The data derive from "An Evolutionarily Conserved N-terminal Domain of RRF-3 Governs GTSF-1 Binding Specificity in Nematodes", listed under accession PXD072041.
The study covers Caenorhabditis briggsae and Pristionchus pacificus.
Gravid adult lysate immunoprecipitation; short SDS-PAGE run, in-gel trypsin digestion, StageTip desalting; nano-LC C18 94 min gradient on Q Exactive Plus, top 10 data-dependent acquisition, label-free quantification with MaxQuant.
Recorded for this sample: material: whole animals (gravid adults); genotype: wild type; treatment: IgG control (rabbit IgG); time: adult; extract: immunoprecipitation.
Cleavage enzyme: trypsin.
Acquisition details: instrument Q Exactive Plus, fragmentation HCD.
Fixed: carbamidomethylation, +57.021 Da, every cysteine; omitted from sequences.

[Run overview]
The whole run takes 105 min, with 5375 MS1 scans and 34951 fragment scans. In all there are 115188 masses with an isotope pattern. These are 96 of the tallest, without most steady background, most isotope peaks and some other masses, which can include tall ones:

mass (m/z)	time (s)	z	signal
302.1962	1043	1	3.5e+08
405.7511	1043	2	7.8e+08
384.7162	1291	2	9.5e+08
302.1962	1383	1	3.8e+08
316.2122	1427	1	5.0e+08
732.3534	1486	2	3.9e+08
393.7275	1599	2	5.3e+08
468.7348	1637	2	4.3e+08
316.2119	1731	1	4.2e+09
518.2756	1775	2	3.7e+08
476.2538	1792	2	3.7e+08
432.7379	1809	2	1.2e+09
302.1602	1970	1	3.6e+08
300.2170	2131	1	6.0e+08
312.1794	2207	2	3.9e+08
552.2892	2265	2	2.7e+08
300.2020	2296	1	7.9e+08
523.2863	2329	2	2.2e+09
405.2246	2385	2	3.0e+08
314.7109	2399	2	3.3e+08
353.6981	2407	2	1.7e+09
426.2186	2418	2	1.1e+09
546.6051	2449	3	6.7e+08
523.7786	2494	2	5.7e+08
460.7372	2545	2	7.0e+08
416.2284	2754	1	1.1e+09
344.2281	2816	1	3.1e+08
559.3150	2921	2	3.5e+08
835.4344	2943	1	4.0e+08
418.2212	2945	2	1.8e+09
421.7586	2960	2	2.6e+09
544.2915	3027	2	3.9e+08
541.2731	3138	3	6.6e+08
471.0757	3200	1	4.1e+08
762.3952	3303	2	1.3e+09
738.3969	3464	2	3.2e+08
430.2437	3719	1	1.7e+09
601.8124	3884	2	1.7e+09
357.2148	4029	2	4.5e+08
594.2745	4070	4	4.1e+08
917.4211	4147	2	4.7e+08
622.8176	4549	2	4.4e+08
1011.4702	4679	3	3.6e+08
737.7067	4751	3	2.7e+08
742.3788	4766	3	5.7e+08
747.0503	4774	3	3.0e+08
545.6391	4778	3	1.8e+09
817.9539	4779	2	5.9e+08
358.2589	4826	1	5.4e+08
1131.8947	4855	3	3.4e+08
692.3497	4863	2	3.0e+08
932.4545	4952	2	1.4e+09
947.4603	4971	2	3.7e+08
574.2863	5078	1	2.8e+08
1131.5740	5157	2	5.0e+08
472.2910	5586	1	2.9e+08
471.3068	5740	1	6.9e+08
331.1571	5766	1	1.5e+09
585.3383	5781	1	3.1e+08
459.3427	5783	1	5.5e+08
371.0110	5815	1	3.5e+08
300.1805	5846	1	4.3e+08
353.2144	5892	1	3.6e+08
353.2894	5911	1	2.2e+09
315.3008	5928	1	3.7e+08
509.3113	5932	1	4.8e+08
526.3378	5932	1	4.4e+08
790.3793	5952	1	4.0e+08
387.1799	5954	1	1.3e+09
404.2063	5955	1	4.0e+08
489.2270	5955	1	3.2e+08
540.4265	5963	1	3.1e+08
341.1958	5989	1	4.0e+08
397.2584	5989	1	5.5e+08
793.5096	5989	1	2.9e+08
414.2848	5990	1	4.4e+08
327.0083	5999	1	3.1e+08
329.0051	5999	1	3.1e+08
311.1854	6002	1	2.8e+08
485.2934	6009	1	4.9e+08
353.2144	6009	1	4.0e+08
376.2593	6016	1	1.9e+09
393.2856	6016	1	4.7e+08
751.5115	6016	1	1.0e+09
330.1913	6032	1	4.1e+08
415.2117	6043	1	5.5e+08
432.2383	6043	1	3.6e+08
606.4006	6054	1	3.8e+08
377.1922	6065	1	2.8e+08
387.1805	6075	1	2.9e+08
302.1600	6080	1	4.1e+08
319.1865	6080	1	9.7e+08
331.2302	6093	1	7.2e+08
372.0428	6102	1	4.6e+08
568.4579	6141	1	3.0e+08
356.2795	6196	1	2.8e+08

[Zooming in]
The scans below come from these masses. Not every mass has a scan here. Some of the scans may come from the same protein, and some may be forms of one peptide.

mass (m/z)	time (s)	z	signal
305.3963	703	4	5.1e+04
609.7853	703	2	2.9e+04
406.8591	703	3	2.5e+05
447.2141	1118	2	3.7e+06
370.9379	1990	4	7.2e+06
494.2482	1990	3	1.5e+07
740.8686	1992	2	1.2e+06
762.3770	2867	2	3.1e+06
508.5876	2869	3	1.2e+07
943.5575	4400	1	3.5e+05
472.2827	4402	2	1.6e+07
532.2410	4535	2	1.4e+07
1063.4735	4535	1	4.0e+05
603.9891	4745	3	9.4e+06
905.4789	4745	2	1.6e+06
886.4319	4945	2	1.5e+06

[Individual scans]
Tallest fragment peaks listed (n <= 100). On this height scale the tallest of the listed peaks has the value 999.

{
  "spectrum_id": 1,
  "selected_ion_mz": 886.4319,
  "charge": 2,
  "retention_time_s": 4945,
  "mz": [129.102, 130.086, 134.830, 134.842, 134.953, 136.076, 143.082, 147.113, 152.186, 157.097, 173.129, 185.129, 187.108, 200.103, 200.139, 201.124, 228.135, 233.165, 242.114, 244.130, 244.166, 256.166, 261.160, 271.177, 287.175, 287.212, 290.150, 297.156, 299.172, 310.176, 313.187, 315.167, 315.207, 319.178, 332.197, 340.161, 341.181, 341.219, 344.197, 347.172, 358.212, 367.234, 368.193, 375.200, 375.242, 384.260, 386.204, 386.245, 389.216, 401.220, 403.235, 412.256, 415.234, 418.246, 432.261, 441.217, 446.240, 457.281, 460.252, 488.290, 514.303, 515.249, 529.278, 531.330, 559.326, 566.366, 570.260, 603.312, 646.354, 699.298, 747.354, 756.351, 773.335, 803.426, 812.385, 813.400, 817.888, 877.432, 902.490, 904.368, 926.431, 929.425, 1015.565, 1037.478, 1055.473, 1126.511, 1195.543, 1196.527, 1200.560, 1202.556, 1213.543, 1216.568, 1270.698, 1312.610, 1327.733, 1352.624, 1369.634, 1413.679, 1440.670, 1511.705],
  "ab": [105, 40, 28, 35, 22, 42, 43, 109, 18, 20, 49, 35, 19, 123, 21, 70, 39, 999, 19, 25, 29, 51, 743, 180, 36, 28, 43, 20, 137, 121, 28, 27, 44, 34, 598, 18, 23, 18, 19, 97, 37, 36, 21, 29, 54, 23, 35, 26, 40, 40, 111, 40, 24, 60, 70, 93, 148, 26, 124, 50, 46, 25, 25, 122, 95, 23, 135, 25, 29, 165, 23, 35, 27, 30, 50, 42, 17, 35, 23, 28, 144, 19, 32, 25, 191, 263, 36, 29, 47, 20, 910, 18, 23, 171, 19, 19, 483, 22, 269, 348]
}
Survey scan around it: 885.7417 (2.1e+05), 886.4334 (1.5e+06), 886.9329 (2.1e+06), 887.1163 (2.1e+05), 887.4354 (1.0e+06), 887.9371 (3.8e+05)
Hits:
#1 FIAAGVSAENIEEMYK (very strong)
Source protein: Large ribosomal subunit protein uL18 (WBGene00112017, A0A454XMG8, Pristionchus pacificus)
Fragment ions: 147.113 y1, 310.176 y2, 441.217 y3, 570.260 y4, 699.298 y5, 812.385 y6, 926.431 y7, 1055.473 y8, 1126.511 y9, 1213.543 y10, 1312.610 y11, 1369.634 y12, 1440.670 y13, 1511.705 y14, 756.351 y14^2, 261.160 b2, 332.197 b3, 403.235 b4, 460.252 b5, 559.326 b6, 646.354 b7, 129.102 y1-H2O, 130.086 y1-NH3, 747.354 y14-H2O^2, 233.165 a2, 375.242 a4, 432.261 a5, 531.330 a6, 877.432 precursor-H2O^2, 143.082 internal AA, 157.097 internal GV, 185.129 internal IA, 187.108 internal VS, 200.103 internal AAG, 200.139 internal NI-CO, 228.135 internal NI, 244.130 internal GVS, 256.166 internal IAA, 299.172 internal AAGV, 313.187 internal IAAG, 315.167 internal AGVS, 136.076 immonium Y

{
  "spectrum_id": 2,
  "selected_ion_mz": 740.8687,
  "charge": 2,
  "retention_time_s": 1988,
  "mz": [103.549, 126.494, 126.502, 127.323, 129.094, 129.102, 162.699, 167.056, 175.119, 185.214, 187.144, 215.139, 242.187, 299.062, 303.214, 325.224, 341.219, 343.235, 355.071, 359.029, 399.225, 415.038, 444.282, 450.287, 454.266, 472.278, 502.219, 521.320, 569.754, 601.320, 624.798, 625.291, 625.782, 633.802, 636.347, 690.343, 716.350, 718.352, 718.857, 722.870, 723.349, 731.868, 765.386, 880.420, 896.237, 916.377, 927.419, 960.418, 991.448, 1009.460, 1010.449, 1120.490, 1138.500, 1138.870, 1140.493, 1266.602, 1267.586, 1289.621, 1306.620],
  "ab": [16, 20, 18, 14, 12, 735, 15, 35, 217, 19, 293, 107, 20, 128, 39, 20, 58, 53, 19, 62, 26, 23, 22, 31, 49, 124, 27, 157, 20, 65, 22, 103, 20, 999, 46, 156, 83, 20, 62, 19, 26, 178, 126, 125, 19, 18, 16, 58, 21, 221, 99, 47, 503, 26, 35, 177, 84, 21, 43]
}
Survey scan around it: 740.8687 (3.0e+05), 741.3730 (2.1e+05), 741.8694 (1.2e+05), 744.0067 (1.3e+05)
Hits:
#1 TLKEEDEDAFKR (very strong)
Source protein: Large ribosomal subunit protein uL18 (WBGene00112017, A0A454XMG8, Pristionchus pacificus)
Fragment ions: 175.119 y1, 303.214 y2, 450.287 y3, 521.320 y4, 636.347 y5, 765.386 y6, 880.420 y7, 1009.460 y8, 1138.500 y9, 569.754 y9^2, 1266.602 y10, 633.802 y10^2, 690.343 y11^2, 215.139 b2, 343.235 b3, 472.278 b4, 601.320 b5, 716.350 b6, 960.418 b8, 1306.620 b11, 991.448 y8-H2O, 1120.490 y9-H2O, 624.798 y10-H2O^2, 625.291 y10-NH3^2, 325.224 b3-H2O, 454.266 b4-H2O, 187.144 a2, 444.282 a4, 731.868 precursor-H2O^2, 242.187 internal LK, 502.219 internal KEED

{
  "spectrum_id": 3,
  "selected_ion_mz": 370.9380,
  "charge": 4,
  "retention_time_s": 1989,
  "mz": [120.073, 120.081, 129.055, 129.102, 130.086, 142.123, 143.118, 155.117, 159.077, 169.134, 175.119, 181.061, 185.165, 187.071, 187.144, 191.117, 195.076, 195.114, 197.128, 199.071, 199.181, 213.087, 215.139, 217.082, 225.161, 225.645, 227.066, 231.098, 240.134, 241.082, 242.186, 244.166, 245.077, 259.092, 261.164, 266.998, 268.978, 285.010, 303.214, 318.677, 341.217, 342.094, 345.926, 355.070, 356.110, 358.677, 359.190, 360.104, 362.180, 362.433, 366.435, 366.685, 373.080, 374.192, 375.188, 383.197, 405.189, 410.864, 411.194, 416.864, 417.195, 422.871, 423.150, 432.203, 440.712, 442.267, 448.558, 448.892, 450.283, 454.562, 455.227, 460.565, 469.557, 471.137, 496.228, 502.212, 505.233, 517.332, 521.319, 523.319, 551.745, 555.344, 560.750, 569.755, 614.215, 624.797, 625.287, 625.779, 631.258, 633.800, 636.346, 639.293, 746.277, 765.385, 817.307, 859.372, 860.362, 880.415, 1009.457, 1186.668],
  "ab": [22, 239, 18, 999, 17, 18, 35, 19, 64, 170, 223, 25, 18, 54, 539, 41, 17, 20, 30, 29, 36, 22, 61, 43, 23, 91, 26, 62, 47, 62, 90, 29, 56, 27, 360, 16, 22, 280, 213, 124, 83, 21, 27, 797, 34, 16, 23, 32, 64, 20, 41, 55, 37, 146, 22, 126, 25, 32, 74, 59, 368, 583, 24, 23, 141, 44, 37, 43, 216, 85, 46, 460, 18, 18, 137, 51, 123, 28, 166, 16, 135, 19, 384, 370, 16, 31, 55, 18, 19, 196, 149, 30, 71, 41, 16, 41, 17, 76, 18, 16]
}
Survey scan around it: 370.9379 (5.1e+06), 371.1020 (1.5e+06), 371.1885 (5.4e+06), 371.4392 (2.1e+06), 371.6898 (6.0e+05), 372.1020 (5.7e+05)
Same neutral mass as scan 2, in a different charge state and at about the same time. Shared peaks include that scan's y3, y4, y5, y6, y7, y8, y9^2 and y10^2.
Hits:
#1 TLKEEDEDAFKR (very strong)
Source protein: Large ribosomal subunit protein uL18 (WBGene00112017, A0A454XMG8, Pristionchus pacificus)
Fragment ions: 175.119 y1, 303.214 y2, 450.283 y3, 225.645 y3^2, 521.319 y4, 261.164 y4^2, 636.346 y5, 318.677 y5^2, 765.385 y6, 383.197 y6^2, 880.415 y7, 440.712 y7^2, 1009.457 y8, 505.233 y8^2, 569.755 y9^2, 633.800 y10^2, 422.871 y10^3, 460.565 y11^3, 215.139 b2, 358.677 b6^2, 374.192 y6-H2O^2, 432.203 y7-NH3^2, 496.228 y8-H2O^2, 560.750 y9-H2O^2, 624.797 y10-H2O^2, 625.287 y10-NH3^2, 197.128 b2-H2O, 187.144 a2, 366.435 precursor-H2O^4, 159.077 internal DA-CO, 187.071 internal DA, 217.082 internal ED-CO, 227.066 internal ED-H2O, 231.098 internal EE-CO, 241.082 internal EE-H2O, 242.186 internal LK, 245.077 internal ED, 259.092 internal EE, 342.094 internal DED-H2O, 360.104 internal DED, 502.212 internal KEED, 120.081 immonium F, 366.685 precursor-H2O^4 iso1

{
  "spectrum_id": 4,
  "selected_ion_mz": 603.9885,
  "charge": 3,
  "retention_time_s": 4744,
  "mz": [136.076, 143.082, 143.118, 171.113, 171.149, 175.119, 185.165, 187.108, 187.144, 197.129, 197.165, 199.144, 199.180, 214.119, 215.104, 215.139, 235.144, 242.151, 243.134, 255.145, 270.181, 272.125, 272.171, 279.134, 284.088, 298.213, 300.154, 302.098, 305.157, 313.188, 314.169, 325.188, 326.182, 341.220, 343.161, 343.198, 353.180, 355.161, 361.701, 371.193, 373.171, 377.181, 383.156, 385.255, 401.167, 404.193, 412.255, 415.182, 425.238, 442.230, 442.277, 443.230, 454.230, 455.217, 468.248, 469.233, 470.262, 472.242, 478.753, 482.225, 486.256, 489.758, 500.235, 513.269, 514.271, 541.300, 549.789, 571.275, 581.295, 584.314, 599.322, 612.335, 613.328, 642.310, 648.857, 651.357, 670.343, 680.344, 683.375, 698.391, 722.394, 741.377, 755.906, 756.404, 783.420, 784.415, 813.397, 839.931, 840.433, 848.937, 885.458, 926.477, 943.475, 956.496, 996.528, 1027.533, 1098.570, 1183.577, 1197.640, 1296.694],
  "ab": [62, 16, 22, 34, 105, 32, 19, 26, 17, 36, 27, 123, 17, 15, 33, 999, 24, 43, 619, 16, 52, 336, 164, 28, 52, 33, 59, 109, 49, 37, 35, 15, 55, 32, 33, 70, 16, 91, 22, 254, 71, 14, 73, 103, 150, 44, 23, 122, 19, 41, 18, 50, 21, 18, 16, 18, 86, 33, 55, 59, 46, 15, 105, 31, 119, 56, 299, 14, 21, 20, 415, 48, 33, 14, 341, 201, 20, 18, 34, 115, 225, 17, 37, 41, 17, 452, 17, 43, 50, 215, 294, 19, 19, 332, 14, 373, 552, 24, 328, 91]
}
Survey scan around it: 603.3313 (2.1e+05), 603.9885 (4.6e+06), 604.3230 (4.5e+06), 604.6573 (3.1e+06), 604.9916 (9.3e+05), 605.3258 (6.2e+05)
Hits:
#1 IEGDVVVAAAYAHELPR (very strong)
Source protein: Large ribosomal subunit protein uL18 (WBGene00112017, A0A454XMG8, Pristionchus pacificus)
Fragment ions: 175.119 y1, 272.171 y2, 385.255 y3, 651.357 y5, 326.182 y5^2, 722.394 y6, 361.701 y6^2, 885.458 y7, 443.230 y7^2, 956.496 y8, 478.753 y8^2, 1027.533 y9, 514.271 y9^2, 1098.570 y10, 549.789 y10^2, 1197.640 y11, 599.322 y11^2, 648.857 y12^2, 698.391 y13^2, 755.906 y14^2, 784.415 y15^2, 848.937 y16^2, 243.134 b2, 300.154 b3, 415.182 b4, 783.420 b8, 255.145 y2-NH3, 839.931 y16-H2O^2, 215.139 a2, 143.082 internal AA, 143.118 internal VA-CO, 171.113 internal VA, 171.149 internal VV-CO, 187.108 internal DV-CO, 199.144 internal VV, 214.119 internal AAA, 215.104 internal DV, 242.151 internal VAA, 270.181 internal VVA, 272.125 internal GDV, 284.088 internal EGD-H2O, 298.213 internal VVV, 302.098 internal EGD, 313.188 internal VAAA, 314.169 internal DVV, 341.220 internal VVAA, 371.193 internal GDVV, 377.181 internal AAAY, 401.167 internal EGDV, 136.076 immonium Y, 756.404 y14^2 iso1, 840.433 y16-H2O^2 iso1

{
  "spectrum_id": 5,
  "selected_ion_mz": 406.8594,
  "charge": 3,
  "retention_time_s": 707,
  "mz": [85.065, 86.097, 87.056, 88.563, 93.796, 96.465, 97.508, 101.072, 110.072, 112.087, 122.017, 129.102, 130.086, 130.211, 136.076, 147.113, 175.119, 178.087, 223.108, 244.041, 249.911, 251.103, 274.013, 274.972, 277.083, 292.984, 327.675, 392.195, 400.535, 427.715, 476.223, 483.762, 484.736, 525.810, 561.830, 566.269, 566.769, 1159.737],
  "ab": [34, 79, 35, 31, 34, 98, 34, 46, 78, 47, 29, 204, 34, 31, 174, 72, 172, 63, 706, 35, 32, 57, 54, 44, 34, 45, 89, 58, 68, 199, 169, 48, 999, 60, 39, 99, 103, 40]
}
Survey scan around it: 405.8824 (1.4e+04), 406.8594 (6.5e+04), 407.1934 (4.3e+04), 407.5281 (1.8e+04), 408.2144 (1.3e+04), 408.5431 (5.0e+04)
Hits:
#1 SYNAEAHRDR (strong)
Source protein: Large ribosomal subunit protein uL18 (WBGene00112017, A0A454XMG8, Pristionchus pacificus)
Fragment ions: 175.119 y1, 327.675 y5^2, 392.195 y6^2, 427.715 y7^2, 484.736 y8^2, 566.269 y9^2, 251.103 b2, 476.223 y8-NH3^2, 223.108 a2, 87.056 immonium N, 110.072 immonium H, 112.087 immonium R-NH3, 136.076 immonium Y, 566.769 y9^2 iso1

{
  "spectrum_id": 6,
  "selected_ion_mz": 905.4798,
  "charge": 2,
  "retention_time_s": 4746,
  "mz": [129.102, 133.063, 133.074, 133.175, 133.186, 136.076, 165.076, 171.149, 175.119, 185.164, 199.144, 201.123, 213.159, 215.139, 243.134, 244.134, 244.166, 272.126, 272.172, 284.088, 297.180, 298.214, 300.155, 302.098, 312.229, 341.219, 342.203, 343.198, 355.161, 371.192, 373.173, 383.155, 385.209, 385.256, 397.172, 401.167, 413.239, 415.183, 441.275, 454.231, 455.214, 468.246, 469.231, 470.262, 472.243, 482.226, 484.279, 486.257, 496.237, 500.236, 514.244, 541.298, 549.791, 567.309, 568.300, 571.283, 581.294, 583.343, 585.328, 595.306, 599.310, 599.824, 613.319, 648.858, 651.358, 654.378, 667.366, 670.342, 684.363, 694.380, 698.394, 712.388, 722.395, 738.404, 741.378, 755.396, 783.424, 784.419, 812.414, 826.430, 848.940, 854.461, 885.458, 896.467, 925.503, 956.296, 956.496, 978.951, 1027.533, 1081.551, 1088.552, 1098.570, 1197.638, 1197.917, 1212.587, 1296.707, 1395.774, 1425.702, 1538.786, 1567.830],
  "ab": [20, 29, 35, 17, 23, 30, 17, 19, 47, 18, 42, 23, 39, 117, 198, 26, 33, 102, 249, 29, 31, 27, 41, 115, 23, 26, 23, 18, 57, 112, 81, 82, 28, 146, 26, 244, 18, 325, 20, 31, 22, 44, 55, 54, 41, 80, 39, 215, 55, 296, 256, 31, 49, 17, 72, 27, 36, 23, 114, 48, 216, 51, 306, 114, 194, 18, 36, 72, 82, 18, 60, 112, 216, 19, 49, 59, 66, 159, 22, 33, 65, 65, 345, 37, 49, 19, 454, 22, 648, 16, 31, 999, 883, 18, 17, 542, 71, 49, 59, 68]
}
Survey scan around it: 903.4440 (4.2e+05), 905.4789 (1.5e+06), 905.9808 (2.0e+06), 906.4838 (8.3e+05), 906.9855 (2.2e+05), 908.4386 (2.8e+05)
The same neutral mass as scan 4, in a different charge state and at about the same time. Recurring here: scan 4's y9, y10, y10^2, y11, y12^2, y13^2, y15^2 and y16^2.
Hits:
#1 IEGDVVVAAAYAHELPR (very strong)
Source protein: Large ribosomal subunit protein uL18 (WBGene00112017, A0A454XMG8, Pristionchus pacificus)
Fragment ions: 175.119 y1, 272.172 y2, 385.256 y3, 651.358 y5, 722.395 y6, 885.458 y7, 956.496 y8, 1027.533 y9, 1098.570 y10, 549.791 y10^2, 1197.638 y11, 1296.707 y12, 648.858 y12^2, 1395.774 y13, 698.394 y13^2, 1567.830 y15, 784.419 y15^2, 848.940 y16^2, 243.134 b2, 300.155 b3, 415.183 b4, 613.319 b6, 712.388 b7, 783.424 b8, 854.461 b9, 925.503 b10, 1425.702 b14, 1538.786 b15, 1081.551 y10-NH3, 397.172 b4-H2O, 496.237 b5-H2O, 595.306 b6-H2O, 694.380 b7-H2O, 215.139 a2, 585.328 a6, 896.467 precursor-H2O^2, 171.149 internal VV-CO, 199.144 internal VV, 272.126 internal GDV, 284.088 internal EGD-H2O, 298.214 internal VVV, 302.098 internal EGD, 341.219 internal VVAA, 371.192 internal GDVV, 401.167 internal EGDV, 413.239 internal DVVV, 136.076 immonium Y

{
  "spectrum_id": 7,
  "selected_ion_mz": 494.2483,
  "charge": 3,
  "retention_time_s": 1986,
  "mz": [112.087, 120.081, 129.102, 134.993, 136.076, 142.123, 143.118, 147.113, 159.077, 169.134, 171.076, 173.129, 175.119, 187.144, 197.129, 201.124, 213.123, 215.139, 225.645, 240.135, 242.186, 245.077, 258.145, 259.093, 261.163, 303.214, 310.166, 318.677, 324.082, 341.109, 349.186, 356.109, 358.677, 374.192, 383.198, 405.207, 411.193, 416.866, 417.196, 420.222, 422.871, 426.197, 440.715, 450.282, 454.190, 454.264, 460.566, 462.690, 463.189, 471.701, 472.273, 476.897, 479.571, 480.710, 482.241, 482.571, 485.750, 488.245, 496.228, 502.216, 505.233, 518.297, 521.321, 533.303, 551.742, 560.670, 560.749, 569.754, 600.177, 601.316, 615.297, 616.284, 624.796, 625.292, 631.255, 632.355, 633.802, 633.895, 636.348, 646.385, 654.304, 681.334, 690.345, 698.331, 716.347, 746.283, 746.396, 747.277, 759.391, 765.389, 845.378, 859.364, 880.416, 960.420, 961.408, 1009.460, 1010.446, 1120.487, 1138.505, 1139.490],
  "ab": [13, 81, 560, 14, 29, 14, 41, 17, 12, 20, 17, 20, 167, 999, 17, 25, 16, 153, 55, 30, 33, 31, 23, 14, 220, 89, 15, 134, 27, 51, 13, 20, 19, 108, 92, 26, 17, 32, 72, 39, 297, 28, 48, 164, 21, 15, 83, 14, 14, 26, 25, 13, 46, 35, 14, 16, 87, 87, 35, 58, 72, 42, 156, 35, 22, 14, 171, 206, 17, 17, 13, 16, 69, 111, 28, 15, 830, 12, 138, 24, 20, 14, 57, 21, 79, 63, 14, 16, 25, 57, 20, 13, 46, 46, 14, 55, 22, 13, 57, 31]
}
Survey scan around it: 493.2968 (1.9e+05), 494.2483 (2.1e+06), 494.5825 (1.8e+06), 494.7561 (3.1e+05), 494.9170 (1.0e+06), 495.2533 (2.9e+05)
Same neutral mass as scan 3, at another charge and at about the same time. The peaks in common include that scan's y7, y7^2, y8, y8^2, y9^2, y10^2, y10^3 and y11^3.
Hits:
#1 TLKEEDEDAFKR (very strong)
Source protein: Large ribosomal subunit protein uL18 (WBGene00112017, A0A454XMG8, Pristionchus pacificus)
Fragment ions: 175.119 y1, 303.214 y2, 450.282 y3, 225.645 y3^2, 521.321 y4, 261.163 y4^2, 636.348 y5, 318.677 y5^2, 765.389 y6, 383.198 y6^2, 880.416 y7, 440.715 y7^2, 1009.460 y8, 505.233 y8^2, 1138.505 y9, 569.754 y9^2, 633.802 y10^2, 422.871 y10^3, 690.345 y11^2, 460.566 y11^3, 215.139 b2, 472.273 b4, 601.316 b5, 716.347 b6, 358.677 b6^2, 960.420 b8, 480.710 b8^2, 310.166 y5-NH3^2, 374.192 y6-H2O^2, 496.228 y8-H2O^2, 1120.487 y9-H2O, 560.749 y9-H2O^2, 624.796 y10-H2O^2, 625.292 y10-NH3^2, 681.334 y11-H2O^2, 197.129 b2-H2O, 454.264 b4-H2O, 698.331 b6-H2O, 187.144 a2, 488.245 precursor-H2O^3, 240.135 internal KE-H2O, 242.186 internal LK, 245.077 internal ED, 258.145 internal KE, 259.093 internal EE, 502.216 internal KEED, 112.087 immonium R-NH3, 120.081 immonium F

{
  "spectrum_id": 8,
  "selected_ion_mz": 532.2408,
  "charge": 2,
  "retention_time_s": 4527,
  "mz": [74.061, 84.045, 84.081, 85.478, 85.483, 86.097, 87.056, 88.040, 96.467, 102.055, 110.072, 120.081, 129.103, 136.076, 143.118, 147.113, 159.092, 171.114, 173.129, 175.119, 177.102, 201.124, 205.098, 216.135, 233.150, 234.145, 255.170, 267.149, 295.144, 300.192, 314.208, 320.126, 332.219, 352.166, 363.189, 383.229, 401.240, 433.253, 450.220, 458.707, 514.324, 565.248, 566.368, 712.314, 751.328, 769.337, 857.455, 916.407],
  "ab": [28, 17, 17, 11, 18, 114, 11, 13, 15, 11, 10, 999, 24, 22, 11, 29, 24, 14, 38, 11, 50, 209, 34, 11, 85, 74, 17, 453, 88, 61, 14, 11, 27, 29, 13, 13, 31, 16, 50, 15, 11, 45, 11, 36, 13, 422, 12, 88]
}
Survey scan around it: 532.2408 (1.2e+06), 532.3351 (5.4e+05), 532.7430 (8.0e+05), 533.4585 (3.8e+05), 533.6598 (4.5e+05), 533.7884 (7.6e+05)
Hits:
#1 FFGFDSESK (very strong)
Source protein: Large ribosomal subunit protein uL18 (WBGene00112017, A0A454XMG8, Pristionchus pacificus)
Fragment ions: 147.113 y1, 234.145 y2, 363.189 y3, 450.220 y4, 565.248 y5, 712.314 y6, 769.337 y7, 916.407 y8, 458.707 y8^2, 295.144 b2, 352.166 b3, 129.103 y1-H2O, 216.135 y2-H2O, 751.328 y7-H2O, 267.149 a2, 177.102 internal FG-CO, 205.098 internal FG, 320.126 internal GFD, 84.045 immonium E-H2O, 84.081 immonium K-NH3, 88.040 immonium D, 102.055 immonium E, 120.081 immonium F

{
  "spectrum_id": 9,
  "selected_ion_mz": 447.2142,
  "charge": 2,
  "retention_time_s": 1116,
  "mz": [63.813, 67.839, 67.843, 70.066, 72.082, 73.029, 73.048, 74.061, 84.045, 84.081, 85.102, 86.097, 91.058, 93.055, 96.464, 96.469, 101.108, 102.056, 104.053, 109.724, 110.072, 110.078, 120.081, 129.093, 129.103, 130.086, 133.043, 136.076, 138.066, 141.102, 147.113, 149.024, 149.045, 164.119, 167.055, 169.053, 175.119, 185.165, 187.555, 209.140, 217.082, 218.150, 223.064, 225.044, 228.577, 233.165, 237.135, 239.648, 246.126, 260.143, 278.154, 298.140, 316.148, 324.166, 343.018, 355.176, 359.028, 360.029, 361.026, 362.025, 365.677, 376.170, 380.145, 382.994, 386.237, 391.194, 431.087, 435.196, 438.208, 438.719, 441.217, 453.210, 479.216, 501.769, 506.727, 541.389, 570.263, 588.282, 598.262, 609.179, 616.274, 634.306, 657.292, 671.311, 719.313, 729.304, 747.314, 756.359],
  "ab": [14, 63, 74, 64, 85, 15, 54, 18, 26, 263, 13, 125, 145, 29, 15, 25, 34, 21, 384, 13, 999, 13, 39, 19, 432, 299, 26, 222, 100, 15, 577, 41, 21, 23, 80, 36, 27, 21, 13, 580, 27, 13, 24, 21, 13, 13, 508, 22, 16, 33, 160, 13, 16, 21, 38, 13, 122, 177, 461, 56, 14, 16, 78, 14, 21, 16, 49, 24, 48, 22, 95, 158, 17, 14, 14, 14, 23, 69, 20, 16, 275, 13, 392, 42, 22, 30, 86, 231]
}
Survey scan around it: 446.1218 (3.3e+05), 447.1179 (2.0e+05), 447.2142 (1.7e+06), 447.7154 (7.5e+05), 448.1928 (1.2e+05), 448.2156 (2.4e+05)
Hits:
#1 HVSEYMK (very strong)
Source protein: Large ribosomal subunit protein uL18 (WBGene00112017, A0A454XMG8, Pristionchus pacificus)
Fragment ions: 147.113 y1, 278.154 y2, 441.217 y3, 570.263 y4, 657.292 y5, 756.359 y6, 237.135 b2, 324.166 b3, 453.210 b4, 616.274 b5, 747.314 b6, 129.103 y1-H2O, 130.086 y1-NH3, 260.143 y2-H2O, 435.196 b4-H2O, 598.262 b5-H2O, 729.304 b6-H2O, 209.140 a2, 588.282 a5, 438.208 precursor-H2O^2, 217.082 internal SE, 298.140 internal VSE-H2O, 316.148 internal VSE, 380.145 internal SEY, 479.216 internal VSEY, 72.082 immonium V, 84.045 immonium E-H2O, 84.081 immonium K-NH3, 101.108 immonium K, 102.056 immonium E, 104.053 immonium M, 110.072 immonium H, 136.076 immonium Y

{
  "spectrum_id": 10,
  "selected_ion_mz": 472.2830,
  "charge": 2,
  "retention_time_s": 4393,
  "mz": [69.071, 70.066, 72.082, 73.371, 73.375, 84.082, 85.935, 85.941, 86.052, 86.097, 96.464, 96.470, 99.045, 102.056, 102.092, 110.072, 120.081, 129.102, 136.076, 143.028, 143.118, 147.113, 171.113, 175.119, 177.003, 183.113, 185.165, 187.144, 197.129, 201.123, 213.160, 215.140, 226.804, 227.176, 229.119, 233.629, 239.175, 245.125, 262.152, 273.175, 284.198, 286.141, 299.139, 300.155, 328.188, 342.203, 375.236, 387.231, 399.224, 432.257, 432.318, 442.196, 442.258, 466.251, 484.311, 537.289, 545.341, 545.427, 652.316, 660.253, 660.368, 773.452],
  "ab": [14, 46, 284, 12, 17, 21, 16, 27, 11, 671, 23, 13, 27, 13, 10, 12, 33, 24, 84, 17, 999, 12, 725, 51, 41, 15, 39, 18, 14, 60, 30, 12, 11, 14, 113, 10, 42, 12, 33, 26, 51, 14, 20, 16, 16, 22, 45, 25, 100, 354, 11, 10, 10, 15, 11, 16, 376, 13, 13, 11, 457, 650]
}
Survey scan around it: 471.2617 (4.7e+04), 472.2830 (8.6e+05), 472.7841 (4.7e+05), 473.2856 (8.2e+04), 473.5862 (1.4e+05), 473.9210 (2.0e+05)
Hits:
#1 AVLDIGLSR (very strong)
Source protein: Large ribosomal subunit protein uL18 (WBGene00112017, A0A454XMG8, Pristionchus pacificus)
Fragment ions: 175.119 y1, 262.152 y2, 375.236 y3, 432.257 y4, 545.341 y5, 273.175 y5^2, 660.368 y6, 773.452 y7, 387.231 y7^2, 171.113 b2, 284.198 b3, 399.224 b4, 245.125 y2-NH3, 143.118 a2, 183.113 internal LS-H2O, 185.165 internal VL-CO, 201.123 internal LS, 213.160 internal VL, 229.119 internal LD, 286.141 internal DIG, 328.188 internal VLD, 342.203 internal LDI, 72.082 immonium V, 86.097 immonium L/I

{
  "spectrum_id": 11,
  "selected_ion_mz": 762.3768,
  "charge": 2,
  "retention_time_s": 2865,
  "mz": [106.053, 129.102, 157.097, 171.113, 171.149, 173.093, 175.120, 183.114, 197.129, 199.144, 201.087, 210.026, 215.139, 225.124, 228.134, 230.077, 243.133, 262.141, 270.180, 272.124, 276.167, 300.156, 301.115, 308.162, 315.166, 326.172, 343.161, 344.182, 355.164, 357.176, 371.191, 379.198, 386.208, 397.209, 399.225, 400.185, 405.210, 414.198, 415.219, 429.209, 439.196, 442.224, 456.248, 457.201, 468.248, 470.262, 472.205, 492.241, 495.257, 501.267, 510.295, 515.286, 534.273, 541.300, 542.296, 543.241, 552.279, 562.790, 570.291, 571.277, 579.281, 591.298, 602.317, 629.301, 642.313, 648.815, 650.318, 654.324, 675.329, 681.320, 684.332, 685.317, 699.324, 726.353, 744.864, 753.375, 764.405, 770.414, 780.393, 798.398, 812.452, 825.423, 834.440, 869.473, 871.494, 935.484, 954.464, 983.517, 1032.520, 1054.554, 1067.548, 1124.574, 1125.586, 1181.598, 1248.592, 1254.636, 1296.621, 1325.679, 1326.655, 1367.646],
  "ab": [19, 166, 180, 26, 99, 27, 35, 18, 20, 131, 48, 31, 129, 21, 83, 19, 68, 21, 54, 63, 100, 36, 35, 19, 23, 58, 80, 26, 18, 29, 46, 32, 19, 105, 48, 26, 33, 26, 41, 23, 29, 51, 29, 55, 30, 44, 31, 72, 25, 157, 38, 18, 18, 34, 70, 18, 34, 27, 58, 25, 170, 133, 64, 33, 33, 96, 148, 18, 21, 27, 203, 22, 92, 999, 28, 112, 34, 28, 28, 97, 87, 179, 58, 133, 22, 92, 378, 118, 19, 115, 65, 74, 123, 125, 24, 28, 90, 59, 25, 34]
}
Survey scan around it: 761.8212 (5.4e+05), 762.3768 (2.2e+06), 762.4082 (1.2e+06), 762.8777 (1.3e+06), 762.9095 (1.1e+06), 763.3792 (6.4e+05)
Hits:
#1 GVADGGIEVPHSETR (very strong)
Source protein: Large ribosomal subunit protein uL18 (WBGene00112017, A0A454XMG8, Pristionchus pacificus)
Fragment ions: 175.120 y1, 276.167 y2, 405.210 y3, 492.241 y4, 629.301 y5, 726.353 y6, 825.423 y7, 954.464 y8, 1067.548 y9, 534.273 y9^2, 1124.574 y10, 562.790 y10^2, 1181.598 y11, 591.298 y11^2, 1296.621 y12, 648.815 y12^2, 1367.646 y13, 684.332 y13^2, 157.097 b2, 228.134 b3, 343.161 b4, 400.185 b5, 457.201 b6, 570.291 b7, 699.324 b8, 798.398 b9, 1032.520 b11, 1248.592 b13, 675.329 b14^2, 439.196 b6-H2O, 552.279 b7-H2O, 681.320 b8-H2O, 780.393 b9-H2O, 129.102 a2, 315.166 a4, 429.209 a6, 542.296 a7, 753.375 precursor-H2O^2, 171.113 internal VA, 197.129 internal VP, 215.139 internal IE-CO, 225.124 internal IE-H2O, 230.077 internal DGG, 243.133 internal IE, 300.156 internal GIE, 301.115 internal ADGG, 308.162 internal EVP-H2O, 326.172 internal EVP, 357.176 internal GGIE
Probably mixed in: VVAEAANGPITPAADK (2+, m/z 762.41): 199.144 b2, 262.141 y2, 270.180 b3, 399.225 b4, 470.262 b5, 501.267 y5, 541.300 b6, 602.317 y6, 812.452 y8, 869.473 y9, 983.517 y10, 1054.554 y11, 1125.586 y12, 1254.636 y13, 1325.679 y14

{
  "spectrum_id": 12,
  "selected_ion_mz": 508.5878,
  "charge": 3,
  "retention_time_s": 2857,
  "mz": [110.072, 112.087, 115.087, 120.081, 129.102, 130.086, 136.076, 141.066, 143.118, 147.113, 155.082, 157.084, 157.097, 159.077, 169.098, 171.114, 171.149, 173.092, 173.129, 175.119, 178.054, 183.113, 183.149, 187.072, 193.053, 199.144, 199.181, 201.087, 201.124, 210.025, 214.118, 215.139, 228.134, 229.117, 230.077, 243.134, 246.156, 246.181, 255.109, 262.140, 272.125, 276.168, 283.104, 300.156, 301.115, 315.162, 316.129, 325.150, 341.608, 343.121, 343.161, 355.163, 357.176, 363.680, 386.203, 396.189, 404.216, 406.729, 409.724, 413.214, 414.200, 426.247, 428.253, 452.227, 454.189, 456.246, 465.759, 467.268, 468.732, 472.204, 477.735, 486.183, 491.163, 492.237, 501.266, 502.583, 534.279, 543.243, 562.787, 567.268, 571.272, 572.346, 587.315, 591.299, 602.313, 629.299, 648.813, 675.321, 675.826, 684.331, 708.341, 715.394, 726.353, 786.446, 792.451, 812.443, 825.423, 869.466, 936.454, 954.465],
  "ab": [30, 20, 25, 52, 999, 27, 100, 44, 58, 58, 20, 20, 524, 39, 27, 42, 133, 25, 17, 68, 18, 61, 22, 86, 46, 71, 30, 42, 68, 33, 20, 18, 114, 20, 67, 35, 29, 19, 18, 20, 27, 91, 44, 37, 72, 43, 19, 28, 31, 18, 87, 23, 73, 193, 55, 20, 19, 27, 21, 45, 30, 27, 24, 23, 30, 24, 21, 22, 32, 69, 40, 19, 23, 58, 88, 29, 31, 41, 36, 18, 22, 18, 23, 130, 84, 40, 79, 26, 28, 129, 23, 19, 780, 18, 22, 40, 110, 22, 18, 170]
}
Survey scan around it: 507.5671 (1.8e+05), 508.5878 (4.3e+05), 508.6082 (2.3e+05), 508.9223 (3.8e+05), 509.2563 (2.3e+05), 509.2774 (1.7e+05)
The same neutral mass as scan 11, in a different charge state and at about the same time. The peaks in common include scan 11's y6, y7, y8, y9^2, y10^2, y11^2, y12^2 and y13^2.
Hits:
#1 GVADGGIEVPHSETR (very strong)
Source protein: Large ribosomal subunit protein uL18 (WBGene00112017, A0A454XMG8, Pristionchus pacificus)
Fragment ions: 175.119 y1, 276.168 y2, 492.237 y4, 629.299 y5, 726.353 y6, 363.680 y6^2, 825.423 y7, 413.214 y7^2, 954.465 y8, 477.735 y8^2, 534.279 y9^2, 562.787 y10^2, 591.299 y11^2, 648.813 y12^2, 684.331 y13^2, 157.097 b2, 228.134 b3, 343.161 b4, 675.321 b14^2, 708.341 y6-H2O, 355.163 y6-NH3^2, 936.454 y8-H2O, 468.732 y8-H2O^2, 325.150 b4-H2O, 129.102 a2, 502.583 precursor-H2O^3, 143.118 internal VA-CO, 159.077 internal AD-CO, 171.114 internal VA, 187.072 internal AD, 201.124 internal EV-CO, 215.139 internal IE-CO, 229.117 internal EV, 230.077 internal DGG, 243.134 internal IE, 300.156 internal GIE, 301.115 internal ADGG, 357.176 internal GGIE, 110.072 immonium H, 112.087 immonium R-NH3, 675.826 b14^2 iso1

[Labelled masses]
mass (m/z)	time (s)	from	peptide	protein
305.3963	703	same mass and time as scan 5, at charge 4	SYNAEAHRDR	Large ribosomal subunit protein uL18 (A0A454XMG8)
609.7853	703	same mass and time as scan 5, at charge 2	SYNAEAHRDR	Large ribosomal subunit protein uL18 (A0A454XMG8)
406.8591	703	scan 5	SYNAEAHRDR	Large ribosomal subunit protein uL18 (A0A454XMG8)
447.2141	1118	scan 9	HVSEYMK	Large ribosomal subunit protein uL18 (A0A454XMG8)
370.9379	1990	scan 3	TLKEEDEDAFKR	Large ribosomal subunit protein uL18 (A0A454XMG8)
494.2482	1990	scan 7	TLKEEDEDAFKR	Large ribosomal subunit protein uL18 (A0A454XMG8)
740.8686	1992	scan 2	TLKEEDEDAFKR	Large ribosomal subunit protein uL18 (A0A454XMG8)
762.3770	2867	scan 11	GVADGGIEVPHSETR	Large ribosomal subunit protein uL18 (A0A454XMG8)
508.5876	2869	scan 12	GVADGGIEVPHSETR	Large ribosomal subunit protein uL18 (A0A454XMG8)
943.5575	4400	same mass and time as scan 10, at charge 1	AVLDIGLSR	Large ribosomal subunit protein uL18 (A0A454XMG8)
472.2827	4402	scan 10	AVLDIGLSR	Large ribosomal subunit protein uL18 (A0A454XMG8)
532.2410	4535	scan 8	FFGFDSESK	Large ribosomal subunit protein uL18 (A0A454XMG8)
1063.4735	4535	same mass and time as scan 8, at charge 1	FFGFDSESK	Large ribosomal subunit protein uL18 (A0A454XMG8)
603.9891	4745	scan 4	IEGDVVVAAAYAHELPR	Large ribosomal subunit protein uL18 (A0A454XMG8)
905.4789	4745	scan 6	IEGDVVVAAAYAHELPR	Large ribosomal subunit protein uL18 (A0A454XMG8)
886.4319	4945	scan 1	FIAAGVSAENIEEMYK	Large ribosomal subunit protein uL18 (A0A454XMG8)

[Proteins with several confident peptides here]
- Scans 1, 2, 3, 4, 5, 6, 7, 8, 9, 10, 11 and 12: 8 peptides of Large ribosomal subunit protein uL18 (WBGene00112017, A0A454XMG8, Pristionchus pacificus). These scans cover residues 69-85, 143-151, 164-197, 202-220 and 225-240 of its 296 residues.